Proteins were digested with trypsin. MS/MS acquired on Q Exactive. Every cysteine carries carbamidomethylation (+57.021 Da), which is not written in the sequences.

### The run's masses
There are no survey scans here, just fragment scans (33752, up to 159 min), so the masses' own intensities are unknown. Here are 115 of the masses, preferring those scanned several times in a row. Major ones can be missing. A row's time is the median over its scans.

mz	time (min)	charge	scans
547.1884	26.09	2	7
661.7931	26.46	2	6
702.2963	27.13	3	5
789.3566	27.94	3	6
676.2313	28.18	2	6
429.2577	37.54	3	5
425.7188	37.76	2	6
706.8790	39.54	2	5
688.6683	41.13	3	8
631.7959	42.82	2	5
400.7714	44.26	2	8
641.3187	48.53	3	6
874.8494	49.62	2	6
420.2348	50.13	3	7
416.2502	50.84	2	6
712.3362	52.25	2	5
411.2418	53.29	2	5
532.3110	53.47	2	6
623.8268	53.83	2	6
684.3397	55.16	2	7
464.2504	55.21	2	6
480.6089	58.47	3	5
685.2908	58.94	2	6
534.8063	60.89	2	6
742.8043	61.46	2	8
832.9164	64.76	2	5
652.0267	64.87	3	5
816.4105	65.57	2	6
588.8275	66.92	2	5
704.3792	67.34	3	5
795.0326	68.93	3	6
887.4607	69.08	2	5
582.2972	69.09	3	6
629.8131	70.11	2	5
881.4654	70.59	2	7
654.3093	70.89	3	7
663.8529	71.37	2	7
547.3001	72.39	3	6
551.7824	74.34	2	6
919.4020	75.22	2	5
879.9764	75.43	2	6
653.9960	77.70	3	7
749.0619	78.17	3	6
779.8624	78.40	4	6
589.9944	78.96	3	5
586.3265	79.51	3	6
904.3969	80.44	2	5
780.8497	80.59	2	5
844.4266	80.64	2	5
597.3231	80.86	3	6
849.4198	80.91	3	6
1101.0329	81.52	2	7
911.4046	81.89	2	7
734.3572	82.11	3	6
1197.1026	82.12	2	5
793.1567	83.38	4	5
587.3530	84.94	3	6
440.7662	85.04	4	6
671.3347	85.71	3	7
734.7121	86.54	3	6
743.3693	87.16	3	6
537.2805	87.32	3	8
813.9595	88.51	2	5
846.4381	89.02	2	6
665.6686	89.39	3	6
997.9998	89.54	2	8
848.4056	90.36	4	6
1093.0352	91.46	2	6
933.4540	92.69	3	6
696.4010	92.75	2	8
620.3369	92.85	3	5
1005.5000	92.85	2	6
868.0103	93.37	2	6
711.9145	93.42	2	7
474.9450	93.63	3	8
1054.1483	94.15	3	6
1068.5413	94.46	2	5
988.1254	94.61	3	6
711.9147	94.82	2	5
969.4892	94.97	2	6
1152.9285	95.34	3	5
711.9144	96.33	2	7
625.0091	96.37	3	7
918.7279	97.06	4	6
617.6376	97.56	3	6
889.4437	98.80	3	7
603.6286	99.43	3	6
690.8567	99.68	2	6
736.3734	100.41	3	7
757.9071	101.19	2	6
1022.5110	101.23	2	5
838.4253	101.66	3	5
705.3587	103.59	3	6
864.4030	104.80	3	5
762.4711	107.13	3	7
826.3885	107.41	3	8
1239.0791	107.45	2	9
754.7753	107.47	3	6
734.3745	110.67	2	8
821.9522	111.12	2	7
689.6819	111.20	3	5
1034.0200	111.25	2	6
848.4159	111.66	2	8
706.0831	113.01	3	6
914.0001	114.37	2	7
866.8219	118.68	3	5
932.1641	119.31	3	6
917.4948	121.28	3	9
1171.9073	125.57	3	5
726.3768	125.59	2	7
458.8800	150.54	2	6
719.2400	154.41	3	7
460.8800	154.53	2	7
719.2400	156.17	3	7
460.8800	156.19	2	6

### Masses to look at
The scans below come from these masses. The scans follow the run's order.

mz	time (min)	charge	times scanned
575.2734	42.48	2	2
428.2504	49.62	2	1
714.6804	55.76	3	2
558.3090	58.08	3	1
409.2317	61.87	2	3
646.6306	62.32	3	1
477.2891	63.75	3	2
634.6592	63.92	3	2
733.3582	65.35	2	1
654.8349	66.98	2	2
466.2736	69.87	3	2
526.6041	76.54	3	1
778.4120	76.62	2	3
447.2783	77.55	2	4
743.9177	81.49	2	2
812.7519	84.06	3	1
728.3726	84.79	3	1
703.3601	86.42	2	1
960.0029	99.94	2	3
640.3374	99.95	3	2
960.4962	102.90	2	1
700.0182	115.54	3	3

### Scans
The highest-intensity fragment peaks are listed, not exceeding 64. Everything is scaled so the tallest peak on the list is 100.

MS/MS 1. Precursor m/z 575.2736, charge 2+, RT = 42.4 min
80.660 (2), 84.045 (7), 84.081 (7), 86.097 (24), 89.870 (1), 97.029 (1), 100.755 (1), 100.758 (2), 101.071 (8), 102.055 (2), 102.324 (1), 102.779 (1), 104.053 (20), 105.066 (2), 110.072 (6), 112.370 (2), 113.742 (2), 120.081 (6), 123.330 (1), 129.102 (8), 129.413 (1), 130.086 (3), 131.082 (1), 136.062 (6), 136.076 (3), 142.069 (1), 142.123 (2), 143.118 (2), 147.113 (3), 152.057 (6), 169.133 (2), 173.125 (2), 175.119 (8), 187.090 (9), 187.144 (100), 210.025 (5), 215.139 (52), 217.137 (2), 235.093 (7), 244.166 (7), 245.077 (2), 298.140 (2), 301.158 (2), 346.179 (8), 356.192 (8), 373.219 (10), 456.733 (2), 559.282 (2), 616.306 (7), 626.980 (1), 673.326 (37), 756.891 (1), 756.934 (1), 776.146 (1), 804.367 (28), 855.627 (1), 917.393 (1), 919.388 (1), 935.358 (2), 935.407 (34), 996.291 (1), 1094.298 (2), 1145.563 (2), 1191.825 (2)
Top candidate: TIMMGGGEPTR, very strong, 99%
Explained peaks: 84.045 -> imm(E-H2O) | 86.097 -> imm(L/I) | 102.055 -> imm(E) | 104.053 -> imm(M) | 175.119 -> y1+ | 187.144 -> a2+ | 215.139 -> b2+ | 346.179 -> b3+ | 356.192 -> y3-NH3+ | 373.219 -> y3+ | 559.282 -> y5+ | 616.306 -> y6+ | 673.326 -> y7+ | 804.367 -> y8+ | 917.393 -> y9-H2O+ | 935.407 -> y9+

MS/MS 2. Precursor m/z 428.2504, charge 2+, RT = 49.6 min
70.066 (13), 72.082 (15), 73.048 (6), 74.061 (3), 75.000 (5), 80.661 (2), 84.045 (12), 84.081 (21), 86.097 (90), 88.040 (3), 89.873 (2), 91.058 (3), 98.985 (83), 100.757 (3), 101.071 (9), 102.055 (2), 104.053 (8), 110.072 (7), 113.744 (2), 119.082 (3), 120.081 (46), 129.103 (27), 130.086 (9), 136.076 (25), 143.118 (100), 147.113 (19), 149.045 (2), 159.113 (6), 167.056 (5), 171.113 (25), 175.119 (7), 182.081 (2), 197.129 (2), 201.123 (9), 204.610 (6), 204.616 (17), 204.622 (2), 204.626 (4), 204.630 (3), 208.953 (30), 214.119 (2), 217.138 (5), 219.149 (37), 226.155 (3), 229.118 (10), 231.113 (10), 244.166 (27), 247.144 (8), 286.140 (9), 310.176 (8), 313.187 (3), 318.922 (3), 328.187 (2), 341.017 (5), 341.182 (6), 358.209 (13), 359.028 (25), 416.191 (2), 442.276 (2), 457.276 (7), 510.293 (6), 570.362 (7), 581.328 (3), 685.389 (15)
Top candidate: GLDLVNPK, very strong, 99%
Explained peaks: 70.066 -> imm(P) | 72.082 -> imm(V) | 84.081 -> imm(K-NH3) | 86.097 -> imm(L/I) | 88.040 -> imm(D) | 129.103 -> y1-H2O+ | 130.086 -> y1-NH3+ | 143.118 -> a2+ | 147.113 -> y1+ | 171.113 -> b2+ | 201.123 -> int. LD-CO | 214.119 -> int. VN | 226.155 -> y2-H2O+ | 229.118 -> int. LD | 244.166 -> y2+ | 286.140 -> b3+ | 328.187 -> int. DLV | 341.182 -> y3-NH3+ | 358.209 -> y3+ | 457.276 -> y4+ | 570.362 -> y5+ | 685.389 -> y6+

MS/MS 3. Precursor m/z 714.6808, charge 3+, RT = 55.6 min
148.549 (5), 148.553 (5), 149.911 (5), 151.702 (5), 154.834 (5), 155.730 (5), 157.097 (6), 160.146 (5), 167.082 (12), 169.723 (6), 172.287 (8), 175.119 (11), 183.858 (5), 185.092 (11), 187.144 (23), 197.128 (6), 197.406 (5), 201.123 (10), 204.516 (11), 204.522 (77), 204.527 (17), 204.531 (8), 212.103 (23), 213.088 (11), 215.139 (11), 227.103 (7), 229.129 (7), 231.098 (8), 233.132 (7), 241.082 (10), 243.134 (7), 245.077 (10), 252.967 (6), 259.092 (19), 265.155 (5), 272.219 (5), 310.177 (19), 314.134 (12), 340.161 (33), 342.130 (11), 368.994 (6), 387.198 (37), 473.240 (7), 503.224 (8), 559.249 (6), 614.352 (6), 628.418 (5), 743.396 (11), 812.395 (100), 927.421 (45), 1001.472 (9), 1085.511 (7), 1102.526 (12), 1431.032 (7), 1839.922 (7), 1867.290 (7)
Top candidate: KKDELEEETLDPNQYYK, very strong, 99%
Explained peaks: 310.177 -> y2+ | 340.161 -> int. PNQ | 473.240 -> y3+ | 503.224 -> int. PNQY | 614.352 -> b5+ | 743.396 -> b6+ | 812.395 -> y6+ | 927.421 -> y7+ | 1001.472 -> b8+ | 1085.511 -> b9-NH3+ | 1102.526 -> b9+

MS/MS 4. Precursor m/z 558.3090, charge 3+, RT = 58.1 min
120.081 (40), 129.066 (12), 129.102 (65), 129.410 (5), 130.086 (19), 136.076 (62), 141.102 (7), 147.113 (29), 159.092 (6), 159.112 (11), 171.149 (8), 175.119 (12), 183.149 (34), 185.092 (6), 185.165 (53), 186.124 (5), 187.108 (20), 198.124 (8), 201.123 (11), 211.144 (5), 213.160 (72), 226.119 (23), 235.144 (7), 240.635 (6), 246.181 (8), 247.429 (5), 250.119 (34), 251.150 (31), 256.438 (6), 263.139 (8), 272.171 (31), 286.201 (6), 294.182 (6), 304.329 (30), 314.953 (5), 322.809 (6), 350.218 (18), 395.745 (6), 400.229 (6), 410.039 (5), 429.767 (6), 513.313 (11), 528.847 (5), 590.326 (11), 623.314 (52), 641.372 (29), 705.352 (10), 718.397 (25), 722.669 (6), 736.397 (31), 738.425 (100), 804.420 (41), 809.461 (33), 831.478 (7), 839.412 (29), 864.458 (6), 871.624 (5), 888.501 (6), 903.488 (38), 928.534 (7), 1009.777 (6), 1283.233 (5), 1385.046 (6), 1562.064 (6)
Top candidate: IHVTDGLQAPQLQPR, very strong, 99%
Explained peaks: 175.119 -> y1+ | 251.150 -> b2+ | 272.171 -> y2+ | 350.218 -> b3+ | 400.229 -> y3+ | 513.313 -> y4+ | 623.314 -> b6+ | 641.372 -> y5+ | 736.397 -> b7+ | 738.425 -> y6+ | 809.461 -> y7+ | 864.458 -> b8+

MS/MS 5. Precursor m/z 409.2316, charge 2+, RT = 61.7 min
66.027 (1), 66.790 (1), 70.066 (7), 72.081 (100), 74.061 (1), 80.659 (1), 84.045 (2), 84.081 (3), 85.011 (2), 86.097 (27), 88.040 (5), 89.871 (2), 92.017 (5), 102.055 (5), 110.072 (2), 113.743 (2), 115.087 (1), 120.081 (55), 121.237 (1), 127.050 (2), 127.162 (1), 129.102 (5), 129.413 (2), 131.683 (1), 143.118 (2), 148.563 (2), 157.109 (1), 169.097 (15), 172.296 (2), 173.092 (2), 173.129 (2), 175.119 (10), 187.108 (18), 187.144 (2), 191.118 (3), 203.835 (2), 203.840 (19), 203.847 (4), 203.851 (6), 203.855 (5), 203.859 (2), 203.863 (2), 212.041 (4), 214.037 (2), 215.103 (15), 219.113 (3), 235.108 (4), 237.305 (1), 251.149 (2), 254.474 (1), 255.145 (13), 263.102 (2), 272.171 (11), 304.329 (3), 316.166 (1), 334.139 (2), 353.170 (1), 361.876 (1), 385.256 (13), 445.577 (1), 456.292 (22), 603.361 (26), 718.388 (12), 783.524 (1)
Top candidate: VDFALPR, very strong, 99%
Explained peaks: 70.066 -> imm(P) | 72.081 -> imm(V) | 86.097 -> imm(L/I) | 88.040 -> imm(D) | 120.081 -> imm(F) | 157.109 -> y1-H2O+ | 175.119 -> y1+ | 187.108 -> a2+ | 191.118 -> int. FA-CO | 215.103 -> b2+ | 219.113 -> int. FA | 235.108 -> int. DF-CO | 255.145 -> y2-NH3+ | 263.102 -> int. DF | 272.171 -> y2+ | 334.139 -> int. DFA | 385.256 -> y3+ | 456.292 -> y4+ | 603.361 -> y5+ | 718.388 -> y6+

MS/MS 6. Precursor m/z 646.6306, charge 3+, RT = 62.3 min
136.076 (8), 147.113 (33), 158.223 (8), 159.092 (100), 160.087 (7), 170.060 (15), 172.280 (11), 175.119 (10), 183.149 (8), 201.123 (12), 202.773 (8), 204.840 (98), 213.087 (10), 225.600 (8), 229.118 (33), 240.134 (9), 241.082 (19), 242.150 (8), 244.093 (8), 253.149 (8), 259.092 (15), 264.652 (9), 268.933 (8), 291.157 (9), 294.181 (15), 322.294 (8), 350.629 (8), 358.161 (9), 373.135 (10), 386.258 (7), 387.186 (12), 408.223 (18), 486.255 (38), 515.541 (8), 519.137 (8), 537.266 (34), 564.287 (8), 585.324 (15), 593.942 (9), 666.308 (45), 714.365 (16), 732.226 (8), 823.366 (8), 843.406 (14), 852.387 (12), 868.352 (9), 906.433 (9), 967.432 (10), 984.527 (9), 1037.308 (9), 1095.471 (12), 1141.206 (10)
Top candidate: KEEVVEEENWEENFK, very strong, 99%
Explained peaks: 147.113 -> y1+ | 159.092 -> imm(W) | 201.123 -> int. EV-CO | 229.118 -> int. EV | 240.134 -> b2-H2O+ | 241.082 -> int. EE-H2O | 244.093 -> int. EN | 259.092 -> int. EE | 294.181 -> y2+ | 358.161 -> int. EEV | 373.135 -> int. EEN | 387.186 -> b3+ | 408.223 -> y3+ | 486.255 -> b4+ | 537.266 -> y4+ | 585.324 -> b5+ | 666.308 -> y5+ | 714.365 -> b6+ | 843.406 -> b7+ | 852.387 -> y6+ | 1095.471 -> y8+

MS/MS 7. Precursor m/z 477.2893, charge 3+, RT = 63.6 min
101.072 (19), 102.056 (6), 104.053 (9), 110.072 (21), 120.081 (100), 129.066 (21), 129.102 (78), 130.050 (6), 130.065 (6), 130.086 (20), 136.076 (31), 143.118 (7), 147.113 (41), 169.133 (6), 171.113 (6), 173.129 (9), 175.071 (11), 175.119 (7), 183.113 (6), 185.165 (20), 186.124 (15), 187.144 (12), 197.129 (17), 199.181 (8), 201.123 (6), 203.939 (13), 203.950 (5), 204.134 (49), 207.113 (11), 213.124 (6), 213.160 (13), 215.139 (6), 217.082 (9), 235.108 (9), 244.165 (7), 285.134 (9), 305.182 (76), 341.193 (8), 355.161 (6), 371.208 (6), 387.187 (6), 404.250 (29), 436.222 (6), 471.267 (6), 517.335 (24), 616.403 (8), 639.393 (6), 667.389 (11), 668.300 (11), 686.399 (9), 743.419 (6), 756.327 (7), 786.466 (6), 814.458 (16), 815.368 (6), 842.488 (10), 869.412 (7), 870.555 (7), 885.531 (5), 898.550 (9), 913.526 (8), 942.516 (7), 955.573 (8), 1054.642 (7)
Top candidate: AGVSRPVFVIVTGK, very strong, 99%
Explained peaks: 101.072 -> a2+ | 120.081 -> imm(F) | 129.066 -> b2+ | 129.102 -> y1-H2O+ | 130.086 -> y1-NH3+ | 147.113 -> y1+ | 169.133 -> int. PV-CO | 173.129 -> int. VT-CO | 183.113 -> int. VT-H2O | 185.165 -> int. VI-CO | 186.124 -> y2-H2O+ | 197.129 -> int. PV | 201.123 -> int. VT | 204.134 -> y2+ | 213.160 -> int. VI | 305.182 -> y3+ | 341.193 -> int. SRP | 404.250 -> y4+ | 471.267 -> b5+ | 517.335 -> y5+ | 616.403 -> y6+ | 639.393 -> a7+ | 667.389 -> b7+ | 786.466 -> a8+ | 814.458 -> b8+ | 885.531 -> a9+ | 913.526 -> b9+

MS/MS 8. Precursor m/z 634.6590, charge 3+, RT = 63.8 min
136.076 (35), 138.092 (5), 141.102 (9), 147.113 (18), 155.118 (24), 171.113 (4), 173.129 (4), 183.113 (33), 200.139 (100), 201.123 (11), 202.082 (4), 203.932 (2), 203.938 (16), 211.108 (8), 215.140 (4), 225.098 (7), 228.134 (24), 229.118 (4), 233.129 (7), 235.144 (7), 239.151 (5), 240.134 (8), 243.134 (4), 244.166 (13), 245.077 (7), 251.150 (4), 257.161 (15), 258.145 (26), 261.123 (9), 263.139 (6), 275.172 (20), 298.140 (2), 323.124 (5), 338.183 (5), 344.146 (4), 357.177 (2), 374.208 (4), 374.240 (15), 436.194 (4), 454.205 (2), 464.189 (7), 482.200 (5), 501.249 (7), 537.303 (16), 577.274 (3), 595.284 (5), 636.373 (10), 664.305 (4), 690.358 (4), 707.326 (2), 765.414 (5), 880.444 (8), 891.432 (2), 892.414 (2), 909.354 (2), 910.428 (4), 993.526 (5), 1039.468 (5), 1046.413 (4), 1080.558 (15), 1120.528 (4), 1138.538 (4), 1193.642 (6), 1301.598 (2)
Top candidate: NLEQSHLSLDEVYVQK, moderate, 75%
Explained peaks: 136.076 -> imm(Y) | 138.092 -> y2++ | 147.113 -> y1+ | 173.129 -> int. LS-CO | 183.113 -> int. LS-H2O | 200.139 -> a2+ | 201.123 -> int. LS | 211.108 -> b2-NH3+ | 215.140 -> int. LE-CO | 225.098 -> int. SH | 228.134 -> b2+ | 229.118 -> int. LD | 235.144 -> int. VY-CO | 243.134 -> int. LE | 245.077 -> int. DE | 251.150 -> int. HL | 257.161 -> y2-H2O+ | 258.145 -> y2-NH3+ | 263.139 -> int. VY | 275.172 -> y2+ | 338.183 -> int. SHL | 344.146 -> int. DEV | 357.177 -> b3+ | 374.208 -> y6-H2O++ | 374.240 -> y3+ | 482.200 -> int. EQSH | 537.303 -> y4+ | 636.373 -> y5+ | 765.414 -> y6+ | 880.444 -> y7+ | 891.432 -> b8-H2O+ | 892.414 -> b8-NH3+ | 993.526 -> y8+ | 1080.558 -> y9+ | 1120.528 -> b10-NH3+ | 1193.642 -> y10+

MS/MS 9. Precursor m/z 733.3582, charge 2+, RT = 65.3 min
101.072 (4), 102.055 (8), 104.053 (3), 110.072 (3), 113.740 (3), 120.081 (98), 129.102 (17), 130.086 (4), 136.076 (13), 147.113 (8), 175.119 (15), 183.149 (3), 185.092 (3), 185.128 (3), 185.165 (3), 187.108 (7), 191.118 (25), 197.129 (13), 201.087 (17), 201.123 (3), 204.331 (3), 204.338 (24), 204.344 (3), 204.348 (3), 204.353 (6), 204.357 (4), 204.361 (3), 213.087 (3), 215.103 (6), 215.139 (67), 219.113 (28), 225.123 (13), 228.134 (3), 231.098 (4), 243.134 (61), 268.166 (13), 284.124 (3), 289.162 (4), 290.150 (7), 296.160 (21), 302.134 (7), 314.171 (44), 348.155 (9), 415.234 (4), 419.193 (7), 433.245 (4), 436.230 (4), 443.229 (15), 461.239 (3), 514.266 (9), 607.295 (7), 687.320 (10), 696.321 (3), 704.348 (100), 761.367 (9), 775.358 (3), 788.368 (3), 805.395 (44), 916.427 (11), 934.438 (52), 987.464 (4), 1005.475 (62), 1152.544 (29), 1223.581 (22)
Top candidate: no peptide assigned

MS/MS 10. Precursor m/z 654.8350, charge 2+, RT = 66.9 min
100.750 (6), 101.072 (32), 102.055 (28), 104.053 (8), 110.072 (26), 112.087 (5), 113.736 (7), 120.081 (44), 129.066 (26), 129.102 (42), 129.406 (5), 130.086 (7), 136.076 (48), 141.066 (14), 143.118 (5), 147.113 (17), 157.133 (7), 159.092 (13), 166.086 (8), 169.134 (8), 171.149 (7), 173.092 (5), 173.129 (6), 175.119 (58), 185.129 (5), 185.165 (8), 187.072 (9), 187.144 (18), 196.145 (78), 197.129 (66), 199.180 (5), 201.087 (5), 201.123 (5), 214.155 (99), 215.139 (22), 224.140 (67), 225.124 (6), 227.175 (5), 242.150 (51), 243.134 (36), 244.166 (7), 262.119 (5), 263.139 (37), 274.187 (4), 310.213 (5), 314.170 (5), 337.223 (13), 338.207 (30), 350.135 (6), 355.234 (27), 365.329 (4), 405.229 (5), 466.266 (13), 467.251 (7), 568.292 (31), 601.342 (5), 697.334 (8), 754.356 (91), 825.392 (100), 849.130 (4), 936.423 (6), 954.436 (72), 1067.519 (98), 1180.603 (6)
Top candidate: QLLEAGEYMVR, very strong, 99%
Explained peaks: 101.072 -> a1+ | 102.055 -> imm(E) | 104.053 -> imm(M) | 112.087 -> imm(R-NH3) | 129.066 -> int. AG | 136.076 -> imm(Y) | 173.092 -> int. EA-CO | 175.119 -> y1+ | 187.072 -> int. GE | 199.180 -> int. LL-CO | 201.087 -> int. EA | 214.155 -> a2+ | 215.139 -> int. LE-CO | 224.140 -> b2-H2O+ | 225.124 -> b2-NH3+ | 227.175 -> int. LL | 242.150 -> b2+ | 243.134 -> int. LE | 274.187 -> y2+ | 314.170 -> int. LEA | 337.223 -> b3-H2O+ | 338.207 -> b3-NH3+ | 350.135 -> int. GEY | 355.234 -> b3+ | 405.229 -> y3+ | 466.266 -> b4-H2O+ | 467.251 -> b4-NH3+ | 568.292 -> y4+ | 697.334 -> y5+ | 754.356 -> y6+ | 825.392 -> y7+ | 936.423 -> y8-H2O+ | 954.436 -> y8+ | 1067.519 -> y9+ | 1180.603 -> y10+

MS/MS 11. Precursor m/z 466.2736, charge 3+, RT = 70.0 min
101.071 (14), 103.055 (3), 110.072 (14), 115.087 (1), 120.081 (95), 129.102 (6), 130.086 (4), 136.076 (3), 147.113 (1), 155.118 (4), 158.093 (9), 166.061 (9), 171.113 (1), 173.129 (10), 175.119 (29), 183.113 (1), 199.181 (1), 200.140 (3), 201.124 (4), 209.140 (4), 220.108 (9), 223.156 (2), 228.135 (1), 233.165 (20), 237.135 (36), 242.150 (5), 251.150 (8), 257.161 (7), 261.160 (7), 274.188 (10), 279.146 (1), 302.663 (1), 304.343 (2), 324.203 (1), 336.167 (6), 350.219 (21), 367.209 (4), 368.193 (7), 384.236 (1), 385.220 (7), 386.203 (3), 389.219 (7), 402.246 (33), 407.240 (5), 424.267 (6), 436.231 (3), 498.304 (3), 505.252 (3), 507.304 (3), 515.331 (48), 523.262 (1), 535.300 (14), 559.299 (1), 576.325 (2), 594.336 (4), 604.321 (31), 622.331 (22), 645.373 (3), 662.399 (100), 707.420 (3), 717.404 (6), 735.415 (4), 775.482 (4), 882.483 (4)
Top candidate: VHLGQSIFLQVR, very strong, 99%
Explained peaks: 101.071 -> imm(Q) | 110.072 -> imm(H) | 120.081 -> imm(F) | 158.093 -> y1-NH3+ | 171.113 -> int. LG | 173.129 -> int. SI-CO | 175.119 -> y1+ | 183.113 -> int. SI-H2O | 200.140 -> int. QV-CO | 201.124 -> int. SI | 209.140 -> a2+ | 223.156 -> int. HL-CO | 228.135 -> int. QV | 233.165 -> int. IF-CO | 237.135 -> b2+ | 242.150 -> int. LQ | 251.150 -> int. HL | 257.161 -> y2-NH3+ | 261.160 -> int. IF | 274.188 -> y2+ | 302.663 -> b6-H2O++ | 350.219 -> b3+ | 384.236 -> y3-H2O+ | 385.220 -> y3-NH3+ | 386.203 -> int. LGQS | 389.219 -> int. FLQ | 402.246 -> y3+ | 407.240 -> b4+ | 436.231 -> int. HLGQ | 498.304 -> y4-NH3+ | 507.304 -> a5+ | 515.331 -> y4+ | 535.300 -> b5+ | 594.336 -> a6+ | 604.321 -> b6-H2O+ | 622.331 -> b6+ | 645.373 -> y5-NH3+ | 662.399 -> y5+ | 707.420 -> a7+ | 717.404 -> b7-H2O+ | 735.415 -> b7+ | 775.482 -> y6+ | 882.483 -> b8+

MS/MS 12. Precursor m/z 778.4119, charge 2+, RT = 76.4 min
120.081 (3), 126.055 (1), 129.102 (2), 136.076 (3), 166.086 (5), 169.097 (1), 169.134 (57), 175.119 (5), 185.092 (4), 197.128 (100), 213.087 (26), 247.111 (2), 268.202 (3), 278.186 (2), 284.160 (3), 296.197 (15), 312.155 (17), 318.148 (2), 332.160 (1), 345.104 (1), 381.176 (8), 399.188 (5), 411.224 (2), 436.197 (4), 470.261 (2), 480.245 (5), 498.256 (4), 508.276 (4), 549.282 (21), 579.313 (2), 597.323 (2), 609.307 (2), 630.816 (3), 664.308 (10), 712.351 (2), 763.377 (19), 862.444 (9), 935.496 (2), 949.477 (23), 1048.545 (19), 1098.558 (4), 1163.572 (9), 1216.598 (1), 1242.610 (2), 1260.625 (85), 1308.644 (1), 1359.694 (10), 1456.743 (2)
Top candidate: VPVPDVSVVDLTCR, very strong, 99%
Explained peaks: 169.134 -> a2+ | 175.119 -> y1+ | 185.092 -> int. PD-CO | 197.128 -> b2+ | 213.087 -> int. PD | 268.202 -> a3+ | 278.186 -> b3-H2O+ | 296.197 -> b3+ | 312.155 -> int. VPD | 399.188 -> int. PDVS | 411.224 -> int. VPDV | 436.197 -> y3+ | 498.256 -> int. PDVSV | 508.276 -> b5+ | 549.282 -> y4+ | 597.323 -> int. PDVSVV | 630.816 -> y11++ | 664.308 -> y5+ | 763.377 -> y6+ | 862.444 -> y7+ | 949.477 -> y8+ | 1048.545 -> y9+ | 1163.572 -> y10+ | 1242.610 -> y11-H2O+ | 1260.625 -> y11+ | 1359.694 -> y12+ | 1456.743 -> y13+

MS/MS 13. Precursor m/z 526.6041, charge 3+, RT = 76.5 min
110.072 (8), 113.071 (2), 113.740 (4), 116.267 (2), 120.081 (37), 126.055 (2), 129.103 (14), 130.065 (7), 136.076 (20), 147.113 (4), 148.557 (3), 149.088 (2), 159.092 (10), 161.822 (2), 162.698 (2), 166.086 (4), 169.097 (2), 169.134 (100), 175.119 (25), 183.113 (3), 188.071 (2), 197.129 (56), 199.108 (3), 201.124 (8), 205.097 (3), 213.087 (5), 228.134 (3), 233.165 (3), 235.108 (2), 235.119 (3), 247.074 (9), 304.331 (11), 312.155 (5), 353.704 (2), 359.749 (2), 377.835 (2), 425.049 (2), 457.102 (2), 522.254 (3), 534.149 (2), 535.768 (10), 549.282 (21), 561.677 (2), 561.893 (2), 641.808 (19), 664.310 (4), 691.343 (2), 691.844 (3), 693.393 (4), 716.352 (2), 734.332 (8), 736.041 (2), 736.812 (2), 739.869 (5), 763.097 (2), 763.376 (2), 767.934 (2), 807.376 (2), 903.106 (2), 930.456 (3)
Against scan 12, the neutral mass is about 21.98 Da heavier. Recurring here: that scan's b2+, y1+, y4+, y5+ and y6+. Shifted by that mass, divided by the ion's charge: that scan's y11++ to 641.808.
Top candidate: VPVPDVSVVDLTCR with a sodium ion in place of a proton (+21.982 Da) (unlocalised), strong, 90%
Explained peaks: 169.134 -> a2+ | 175.119 -> y1+ | 197.129 -> b2+ | 549.282 -> y4+ | 641.808 -> y11++ | 664.310 -> y5+ | 691.343 -> y12++ | 691.844 -> y12++ M+1 | 716.352 -> b7+ | 739.869 -> y13++ | 763.376 -> y6+

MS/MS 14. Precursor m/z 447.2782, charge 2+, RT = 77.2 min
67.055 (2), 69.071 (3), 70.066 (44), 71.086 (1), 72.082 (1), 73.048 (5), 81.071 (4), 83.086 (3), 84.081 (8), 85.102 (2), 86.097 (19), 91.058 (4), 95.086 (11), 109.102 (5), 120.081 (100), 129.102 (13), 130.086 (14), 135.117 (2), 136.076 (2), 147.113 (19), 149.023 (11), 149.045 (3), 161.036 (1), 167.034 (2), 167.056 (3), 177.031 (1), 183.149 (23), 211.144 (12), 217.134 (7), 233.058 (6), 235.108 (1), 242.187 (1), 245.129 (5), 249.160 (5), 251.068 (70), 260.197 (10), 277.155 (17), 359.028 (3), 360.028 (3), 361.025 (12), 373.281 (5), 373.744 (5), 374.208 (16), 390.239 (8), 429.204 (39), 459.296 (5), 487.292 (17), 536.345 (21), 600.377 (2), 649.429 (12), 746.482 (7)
Top candidate: FPIYLIK, very strong, 98%
Explained peaks: 70.066 -> imm(P) | 84.081 -> imm(K-NH3) | 86.097 -> imm(L/I) | 120.081 -> imm(F) | 129.102 -> y1-H2O+ | 130.086 -> y1-NH3+ | 136.076 -> imm(Y) | 147.113 -> y1+ | 183.149 -> int. PI-CO | 211.144 -> int. PI | 217.134 -> a2+ | 242.187 -> y2-H2O+ | 245.129 -> b2+ | 249.160 -> int. IY-CO | 260.197 -> y2+ | 277.155 -> int. IY | 373.281 -> y3+ | 373.744 -> y6++ | 374.208 -> int. PIY | 390.239 -> int. IYL | 487.292 -> int. PIYL | 536.345 -> y4+ | 600.377 -> int. PIYLI | 649.429 -> y5+ | 746.482 -> y6+

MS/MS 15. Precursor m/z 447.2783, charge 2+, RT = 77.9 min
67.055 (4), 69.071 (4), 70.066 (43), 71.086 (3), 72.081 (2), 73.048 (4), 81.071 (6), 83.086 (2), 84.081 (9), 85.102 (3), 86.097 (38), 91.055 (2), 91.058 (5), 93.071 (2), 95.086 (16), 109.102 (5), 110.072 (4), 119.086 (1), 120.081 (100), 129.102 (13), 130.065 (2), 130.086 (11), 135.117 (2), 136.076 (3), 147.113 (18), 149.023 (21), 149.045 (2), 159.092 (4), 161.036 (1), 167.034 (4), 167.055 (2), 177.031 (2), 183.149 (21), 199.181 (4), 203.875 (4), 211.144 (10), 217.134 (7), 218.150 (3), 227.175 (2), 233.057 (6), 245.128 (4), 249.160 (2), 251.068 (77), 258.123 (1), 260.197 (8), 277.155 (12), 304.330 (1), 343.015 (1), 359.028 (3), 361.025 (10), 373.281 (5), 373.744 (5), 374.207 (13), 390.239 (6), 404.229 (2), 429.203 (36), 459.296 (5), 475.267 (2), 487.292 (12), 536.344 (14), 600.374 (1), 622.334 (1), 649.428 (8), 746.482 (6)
The same precursor as scan 14. Shared peaks include that scan's b2+, y1+, y2+, y3+, y4+, y5+, y6+ and y6++.
Top candidate: FPIYLIK, strong, 95%
Explained peaks: 70.066 -> imm(P) | 84.081 -> imm(K-NH3) | 86.097 -> imm(L/I) | 120.081 -> imm(F) | 129.102 -> y1-H2O+ | 130.086 -> y1-NH3+ | 136.076 -> imm(Y) | 147.113 -> y1+ | 183.149 -> int. PI-CO | 199.181 -> int. LI-CO | 211.144 -> int. PI | 217.134 -> a2+ | 227.175 -> int. LI | 245.128 -> b2+ | 249.160 -> int. IY-CO | 260.197 -> y2+ | 277.155 -> int. IY | 373.281 -> y3+ | 373.744 -> y6++ | 374.207 -> int. PIY | 390.239 -> int. IYL | 487.292 -> int. PIYL | 536.344 -> y4+ | 600.374 -> int. PIYLI | 649.428 -> y5+ | 746.482 -> y6+

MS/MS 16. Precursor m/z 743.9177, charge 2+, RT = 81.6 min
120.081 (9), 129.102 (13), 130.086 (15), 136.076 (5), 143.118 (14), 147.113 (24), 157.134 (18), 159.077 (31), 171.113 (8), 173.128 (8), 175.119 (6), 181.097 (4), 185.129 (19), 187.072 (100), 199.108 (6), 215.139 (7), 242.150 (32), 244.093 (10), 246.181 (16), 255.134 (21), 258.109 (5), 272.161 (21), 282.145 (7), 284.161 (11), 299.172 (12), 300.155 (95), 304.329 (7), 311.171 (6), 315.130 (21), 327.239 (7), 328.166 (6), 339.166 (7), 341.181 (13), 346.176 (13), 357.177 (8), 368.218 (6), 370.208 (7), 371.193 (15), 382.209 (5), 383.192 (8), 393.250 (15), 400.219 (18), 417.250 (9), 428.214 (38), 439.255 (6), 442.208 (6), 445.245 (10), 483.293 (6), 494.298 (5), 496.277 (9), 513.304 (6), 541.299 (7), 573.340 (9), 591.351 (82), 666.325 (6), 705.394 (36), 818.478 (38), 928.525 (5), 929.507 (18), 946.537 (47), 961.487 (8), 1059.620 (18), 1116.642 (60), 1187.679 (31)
Top candidate: DALAGIQLNPTFVK, very strong, 99%
Explained peaks: 120.081 -> imm(F) | 129.102 -> y1-H2O+ | 130.086 -> y1-NH3+ | 143.118 -> int. GI-CO | 147.113 -> y1+ | 157.134 -> int. AL-CO | 159.077 -> a2+ | 171.113 -> int. GI | 181.097 -> int. PT-H2O | 185.129 -> int. AL | 187.072 -> b2+ | 199.108 -> int. PT | 242.150 -> int. IQ | 246.181 -> y2+ | 272.161 -> a3+ | 282.145 -> b3-H2O+ | 299.172 -> int. GIQ | 300.155 -> b3+ | 328.166 -> int. PTF-H2O | 346.176 -> int. PTF | 370.208 -> int. AGIQ | 371.193 -> b4+ | 393.250 -> y3+ | 400.219 -> a5+ | 428.214 -> b5+ | 445.245 -> int. PTFV | 494.298 -> y4+ | 513.304 -> a6+ | 541.299 -> b6+ | 573.340 -> y5-H2O+ | 591.351 -> y5+ | 705.394 -> y6+ | 818.478 -> y7+ | 928.525 -> y8-H2O+ | 929.507 -> y8-NH3+ | 946.537 -> y8+ | 1059.620 -> y9+ | 1116.642 -> y10+ | 1187.679 -> y11+

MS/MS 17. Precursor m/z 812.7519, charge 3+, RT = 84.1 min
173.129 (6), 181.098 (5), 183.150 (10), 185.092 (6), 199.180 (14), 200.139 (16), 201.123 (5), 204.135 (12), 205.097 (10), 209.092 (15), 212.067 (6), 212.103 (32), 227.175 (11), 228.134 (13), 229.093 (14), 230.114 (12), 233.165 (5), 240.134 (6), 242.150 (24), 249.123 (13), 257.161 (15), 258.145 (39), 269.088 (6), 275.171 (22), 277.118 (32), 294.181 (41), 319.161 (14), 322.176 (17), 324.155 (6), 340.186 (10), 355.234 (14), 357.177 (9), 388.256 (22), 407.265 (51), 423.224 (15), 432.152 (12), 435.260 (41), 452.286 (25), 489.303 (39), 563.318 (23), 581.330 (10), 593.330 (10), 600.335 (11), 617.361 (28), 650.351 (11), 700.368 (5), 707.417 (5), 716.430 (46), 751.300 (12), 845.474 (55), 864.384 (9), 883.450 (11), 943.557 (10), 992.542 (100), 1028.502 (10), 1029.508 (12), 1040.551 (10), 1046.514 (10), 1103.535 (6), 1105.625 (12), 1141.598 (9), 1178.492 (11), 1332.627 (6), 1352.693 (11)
Top candidate: EPLLQSTNYGNNLFEVQTLQK, very strong, 99%
Explained peaks: 199.180 -> int. LL-CO | 200.139 -> int. NL-CO | 209.092 -> b2-H2O+ | 212.103 -> int. QT-H2O | 227.175 -> int. LL | 228.134 -> int. NL | 229.093 -> int. NN | 230.114 -> int. QT | 242.150 -> int. LQ | 249.123 -> int. FE-CO | 257.161 -> y2-H2O+ | 258.145 -> y2-NH3+ | 275.171 -> y2+ | 277.118 -> int. FE | 322.176 -> b3-H2O+ | 340.186 -> b3+ | 355.234 -> int. LLQ | 357.177 -> int. EVQ | 388.256 -> y3+ | 435.260 -> b4-H2O+ | 452.286 -> int. PLLQ | 489.303 -> y4+ | 563.318 -> b5-H2O+ | 581.330 -> b5+ | 600.335 -> y5-NH3+ | 617.361 -> y5+ | 650.351 -> b6-H2O+ | 716.430 -> y6+ | 845.474 -> y7+ | 883.450 -> b8+ | 992.542 -> y8+ | 1028.502 -> b9-H2O+ | 1029.508 -> b9-H2O+ M+1 | 1046.514 -> b9+ | 1103.535 -> b10+ | 1105.625 -> y9+

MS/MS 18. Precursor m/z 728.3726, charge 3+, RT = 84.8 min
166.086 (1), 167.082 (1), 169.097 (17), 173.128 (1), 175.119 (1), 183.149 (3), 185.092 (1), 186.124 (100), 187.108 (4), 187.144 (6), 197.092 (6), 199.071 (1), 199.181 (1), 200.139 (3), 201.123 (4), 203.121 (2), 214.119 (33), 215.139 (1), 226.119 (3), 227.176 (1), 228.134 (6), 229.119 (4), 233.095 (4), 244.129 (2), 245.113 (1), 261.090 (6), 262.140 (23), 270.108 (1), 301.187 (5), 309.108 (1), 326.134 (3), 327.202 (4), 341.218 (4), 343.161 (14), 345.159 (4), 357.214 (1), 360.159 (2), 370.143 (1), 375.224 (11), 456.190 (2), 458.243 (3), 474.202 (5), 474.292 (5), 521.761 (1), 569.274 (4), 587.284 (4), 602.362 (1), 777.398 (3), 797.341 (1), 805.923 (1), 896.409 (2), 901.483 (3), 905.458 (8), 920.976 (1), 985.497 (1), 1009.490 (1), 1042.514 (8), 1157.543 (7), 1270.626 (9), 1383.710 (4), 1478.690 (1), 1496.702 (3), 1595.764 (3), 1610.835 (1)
Top candidate: NVEMVNLLLDHGASTDVIDK, very strong, 99%
Explained peaks: 186.124 -> a2+ | 197.092 -> b2-NH3+ | 199.181 -> int. LL-CO | 200.139 -> int. NL-CO | 201.123 -> int. VE-CO | 214.119 -> b2+ | 227.176 -> int. LL | 228.134 -> int. NL | 229.119 -> int. VE | 233.095 -> int. EM-CO | 244.129 -> y2-H2O+ | 245.113 -> y2-NH3+ | 261.090 -> int. EM | 262.140 -> y2+ | 326.134 -> b3-NH3+ | 327.202 -> int. VNL | 341.218 -> int. NLL | 343.161 -> b3+ | 345.159 -> int. MVN | 357.214 -> y3-H2O+ | 360.159 -> int. VEM | 375.224 -> y3+ | 456.190 -> b4-H2O+ | 458.243 -> int. MVNL | 474.202 -> b4+ | 474.292 -> y4+ | 521.761 -> y10++ | 777.398 -> y7+ | 805.923 -> y15++ | 905.458 -> y9+ | 920.976 -> y17++ | 985.497 -> y18++ | 1042.514 -> y10+ | 1157.543 -> y11+ | 1270.626 -> y12+ | 1383.710 -> y13+ | 1610.835 -> y15+

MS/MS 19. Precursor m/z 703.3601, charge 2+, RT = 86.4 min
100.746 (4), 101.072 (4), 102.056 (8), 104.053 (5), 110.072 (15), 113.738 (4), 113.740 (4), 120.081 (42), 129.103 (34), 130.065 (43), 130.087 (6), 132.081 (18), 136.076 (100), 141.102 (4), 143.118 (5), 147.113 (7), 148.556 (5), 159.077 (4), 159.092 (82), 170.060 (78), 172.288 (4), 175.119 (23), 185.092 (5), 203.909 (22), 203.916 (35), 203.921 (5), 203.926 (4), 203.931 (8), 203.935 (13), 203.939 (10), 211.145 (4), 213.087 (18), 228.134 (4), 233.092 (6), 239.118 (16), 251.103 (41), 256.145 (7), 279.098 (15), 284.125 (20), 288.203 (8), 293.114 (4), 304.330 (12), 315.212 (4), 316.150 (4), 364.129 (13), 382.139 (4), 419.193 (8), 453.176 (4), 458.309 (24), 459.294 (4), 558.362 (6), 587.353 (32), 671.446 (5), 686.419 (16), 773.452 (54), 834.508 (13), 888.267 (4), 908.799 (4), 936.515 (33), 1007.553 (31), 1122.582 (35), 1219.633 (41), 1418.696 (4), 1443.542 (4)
Top candidate: WPDAYSVEGILR, very strong, 99%
Explained peaks: 102.056 -> imm(E) | 136.076 -> imm(Y) | 159.092 -> imm(W) | 175.119 -> y1+ | 185.092 -> int. PD-CO | 213.087 -> int. PD | 233.092 -> int. YS-H2O | 251.103 -> int. YS | 256.145 -> a2+ | 284.125 -> int. PDA | 288.203 -> y2+ | 316.150 -> int. SVE | 458.309 -> y4+ | 587.353 -> y5+ | 686.419 -> y6+ | 773.452 -> y7+ | 936.515 -> y8+ | 1007.553 -> y9+ | 1122.582 -> y10+ | 1219.633 -> y11+

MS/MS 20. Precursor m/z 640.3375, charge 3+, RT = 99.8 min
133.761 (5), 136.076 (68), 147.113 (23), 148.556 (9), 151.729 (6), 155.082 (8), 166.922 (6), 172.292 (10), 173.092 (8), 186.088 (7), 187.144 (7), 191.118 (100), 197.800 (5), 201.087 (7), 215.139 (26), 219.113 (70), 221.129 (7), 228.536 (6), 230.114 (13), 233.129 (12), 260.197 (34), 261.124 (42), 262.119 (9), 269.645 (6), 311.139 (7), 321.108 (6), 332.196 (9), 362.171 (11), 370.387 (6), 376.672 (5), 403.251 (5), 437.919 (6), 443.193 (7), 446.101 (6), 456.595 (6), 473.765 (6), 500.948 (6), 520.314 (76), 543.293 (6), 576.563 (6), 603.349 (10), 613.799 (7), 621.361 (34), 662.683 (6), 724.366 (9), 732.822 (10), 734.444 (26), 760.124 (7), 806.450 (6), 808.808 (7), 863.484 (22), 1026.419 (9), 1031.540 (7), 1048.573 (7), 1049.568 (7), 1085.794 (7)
Top candidate: AFLTQYFNAELTPYIK, very strong, 99%
Explained peaks: 136.076 -> imm(Y) | 147.113 -> y1+ | 173.092 -> int. AE-CO | 186.088 -> int. NA | 187.144 -> int. LT-CO | 191.118 -> a2+ | 201.087 -> int. AE | 215.139 -> int. LT | 219.113 -> b2+ | 230.114 -> int. TQ | 233.129 -> int. PY-CO | 260.197 -> y2+ | 261.124 -> int. PY | 262.119 -> int. FN | 311.139 -> int. YF | 332.196 -> b3+ | 362.171 -> int. TPY | 520.314 -> y4+ | 543.293 -> b5-H2O+ | 603.349 -> y5-H2O+ | 621.361 -> y5+ | 724.366 -> b6+ | 734.444 -> y6+ | 863.484 -> y7+ | 1031.540 -> y9-NH3+ | 1048.573 -> y9+ | 1049.568 -> y9+ M+1

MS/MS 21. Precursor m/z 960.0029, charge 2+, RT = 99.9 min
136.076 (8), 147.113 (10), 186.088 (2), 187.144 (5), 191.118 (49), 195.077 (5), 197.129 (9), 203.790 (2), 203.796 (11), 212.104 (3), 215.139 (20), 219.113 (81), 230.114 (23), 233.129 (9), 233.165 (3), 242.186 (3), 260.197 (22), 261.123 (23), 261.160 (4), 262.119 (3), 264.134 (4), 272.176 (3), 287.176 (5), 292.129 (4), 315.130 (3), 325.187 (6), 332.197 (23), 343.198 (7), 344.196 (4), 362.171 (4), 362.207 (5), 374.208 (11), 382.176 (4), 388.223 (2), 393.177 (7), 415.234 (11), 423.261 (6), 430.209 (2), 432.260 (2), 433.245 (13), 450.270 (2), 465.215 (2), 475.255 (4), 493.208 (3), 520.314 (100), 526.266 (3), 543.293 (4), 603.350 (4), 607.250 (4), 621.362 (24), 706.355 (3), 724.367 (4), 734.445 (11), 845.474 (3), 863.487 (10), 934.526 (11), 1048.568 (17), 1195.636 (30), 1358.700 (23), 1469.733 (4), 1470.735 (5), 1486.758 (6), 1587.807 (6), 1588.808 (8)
The same neutral mass as scan 20, at another charge and at about the same time. The peaks in common include that scan's b6+, y1+, y2+, y4+, y5+, y6+, y7+ and y9+.
Top candidate: AFLTQYFNAELTPYIK, very strong, 99%
Explained peaks: 136.076 -> imm(Y) | 147.113 -> y1+ | 186.088 -> int. NA | 187.144 -> int. LT-CO | 191.118 -> a2+ | 197.129 -> int. LT-H2O | 212.104 -> int. TQ-H2O | 215.139 -> int. LT | 219.113 -> b2+ | 230.114 -> int. TQ | 233.129 -> int. PY-CO | 233.165 -> int. FL-CO | 242.186 -> y2-H2O+ | 260.197 -> y2+ | 261.123 -> int. PY | 261.160 -> int. FL | 262.119 -> int. FN | 264.134 -> int. QY-CO | 292.129 -> int. QY | 315.130 -> int. NAE | 325.187 -> int. LTQ-H2O | 332.197 -> b3+ | 343.198 -> int. LTQ | 344.196 -> int. FLT-H2O | 362.171 -> int. TPY | 362.207 -> int. FLT | 374.208 -> int. PYI | 393.177 -> int. TQY | 415.234 -> b4-H2O+ | 423.261 -> y3+ | 433.245 -> b4+ | 475.255 -> int. LTPY | 520.314 -> y4+ | 543.293 -> b5-H2O+ | 603.350 -> y5-H2O+ | 621.362 -> y5+ | 706.355 -> b6-H2O+ | 724.367 -> b6+ | 734.445 -> y6+ | 845.474 -> y7-H2O+ | 863.487 -> y7+ | 934.526 -> y8+ | 1048.568 -> y9+ | 1195.636 -> y10+ | 1358.700 -> y11+ | 1469.733 -> y12-NH3+ | 1470.735 -> y12-NH3+ M+1 | 1486.758 -> y12+ | 1587.807 -> y13+ | 1588.808 -> y13+ M+1

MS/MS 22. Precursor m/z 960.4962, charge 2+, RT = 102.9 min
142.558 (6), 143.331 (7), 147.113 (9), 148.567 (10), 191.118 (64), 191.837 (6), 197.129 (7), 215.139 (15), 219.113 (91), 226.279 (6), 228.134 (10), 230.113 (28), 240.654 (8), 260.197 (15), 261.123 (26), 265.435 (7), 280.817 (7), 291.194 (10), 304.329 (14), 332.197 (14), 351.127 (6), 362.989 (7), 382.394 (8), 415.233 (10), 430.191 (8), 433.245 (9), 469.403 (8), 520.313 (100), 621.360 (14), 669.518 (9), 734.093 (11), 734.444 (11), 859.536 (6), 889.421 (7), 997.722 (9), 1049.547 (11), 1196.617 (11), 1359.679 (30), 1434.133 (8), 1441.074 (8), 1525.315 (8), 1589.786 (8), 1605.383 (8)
Relative to scan 21, the neutral mass is about 0.99 Da heavier. Shared peaks include that scan's b2+, b3+, b4+, y1+, y2+, y4+, y5+ and y6+. Shifted by that mass: that scan's y9+ to 1049.547, y10+ to 1196.617, y11+ to 1359.679.
Top candidate: AFLTQYFN[Deamidated]AELTPYIK, strong, 95%
Explained peaks: 147.113 -> y1+ | 191.118 -> a2+ | 197.129 -> int. LT-H2O | 215.139 -> int. LT | 219.113 -> b2+ | 230.113 -> int. TQ | 260.197 -> y2+ | 261.123 -> int. PY | 332.197 -> b3+ | 415.233 -> b4-H2O+ | 433.245 -> b4+ | 520.313 -> y4+ | 621.360 -> y5+ | 734.444 -> y6+ | 1049.547 -> y9+ | 1196.617 -> y10+ | 1359.679 -> y11+

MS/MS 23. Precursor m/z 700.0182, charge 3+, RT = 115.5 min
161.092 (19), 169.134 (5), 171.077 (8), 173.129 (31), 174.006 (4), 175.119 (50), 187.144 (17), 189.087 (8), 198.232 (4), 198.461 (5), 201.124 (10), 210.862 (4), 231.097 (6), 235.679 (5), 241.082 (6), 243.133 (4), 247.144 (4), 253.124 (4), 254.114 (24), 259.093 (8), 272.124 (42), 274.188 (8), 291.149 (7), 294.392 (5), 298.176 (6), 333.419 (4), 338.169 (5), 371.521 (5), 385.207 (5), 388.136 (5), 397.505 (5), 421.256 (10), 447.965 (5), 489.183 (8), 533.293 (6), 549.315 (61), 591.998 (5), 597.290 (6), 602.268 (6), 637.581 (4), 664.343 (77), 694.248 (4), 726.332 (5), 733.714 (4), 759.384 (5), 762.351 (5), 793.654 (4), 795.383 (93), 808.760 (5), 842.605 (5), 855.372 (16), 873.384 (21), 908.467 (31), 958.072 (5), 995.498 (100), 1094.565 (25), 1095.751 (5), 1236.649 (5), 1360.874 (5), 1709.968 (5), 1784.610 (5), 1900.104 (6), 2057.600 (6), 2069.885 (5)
Top candidate: STTLTEEELVSLMDQFVR, very strong, 99%
Explained peaks: 161.092 -> a2+ | 171.077 -> b2-H2O+ | 173.129 -> int. SL-CO | 175.119 -> y1+ | 189.087 -> b2+ | 201.124 -> int. SL | 231.097 -> int. TE | 241.082 -> int. EE-H2O | 243.133 -> int. EL | 247.144 -> int. FV | 259.093 -> int. EE | 272.124 -> b3-H2O+ | 274.188 -> y2+ | 385.207 -> b4-H2O+ | 388.136 -> int. EEE | 421.256 -> y3+ | 489.183 -> int. TEEE | 549.315 -> y4+ | 664.343 -> y5+ | 762.351 -> b7+ | 795.383 -> y6+ | 873.384 -> b8-H2O+ | 908.467 -> y7+ | 995.498 -> y8+ | 1094.565 -> y9+

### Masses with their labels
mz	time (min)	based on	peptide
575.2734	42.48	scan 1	TIMMGGGEPTR
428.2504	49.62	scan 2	GLDLVNPK
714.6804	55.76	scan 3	KKDELEEETLDPNQYYK
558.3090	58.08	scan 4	IHVTDGLQAPQLQPR
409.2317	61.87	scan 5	VDFALPR
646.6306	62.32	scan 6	KEEVVEEENWEENFK
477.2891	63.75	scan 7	AGVSRPVFVIVTGK
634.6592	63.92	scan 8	NLEQSHLSLDEVYVQK (uncertain)
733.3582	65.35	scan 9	unknown
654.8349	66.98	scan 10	QLLEAGEYMVR
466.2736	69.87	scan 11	VHLGQSIFLQVR
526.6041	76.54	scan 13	VPVPDVSVVDLTCR and a sodium ion in place of a proton (+21.982 Da), position not fixed by the fragments
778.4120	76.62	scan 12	VPVPDVSVVDLTCR
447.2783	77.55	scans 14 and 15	FPIYLIK
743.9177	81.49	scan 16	DALAGIQLNPTFVK
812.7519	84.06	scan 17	EPLLQSTNYGNNLFEVQTLQK
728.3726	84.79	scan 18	NVEMVNLLLDHGASTDVIDK
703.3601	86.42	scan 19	WPDAYSVEGILR
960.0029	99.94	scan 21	AFLTQYFNAELTPYIK
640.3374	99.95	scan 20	AFLTQYFNAELTPYIK
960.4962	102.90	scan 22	AFLTQYFN[Deamidated]AELTPYIK
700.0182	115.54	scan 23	STTLTEEELVSLMDQFVR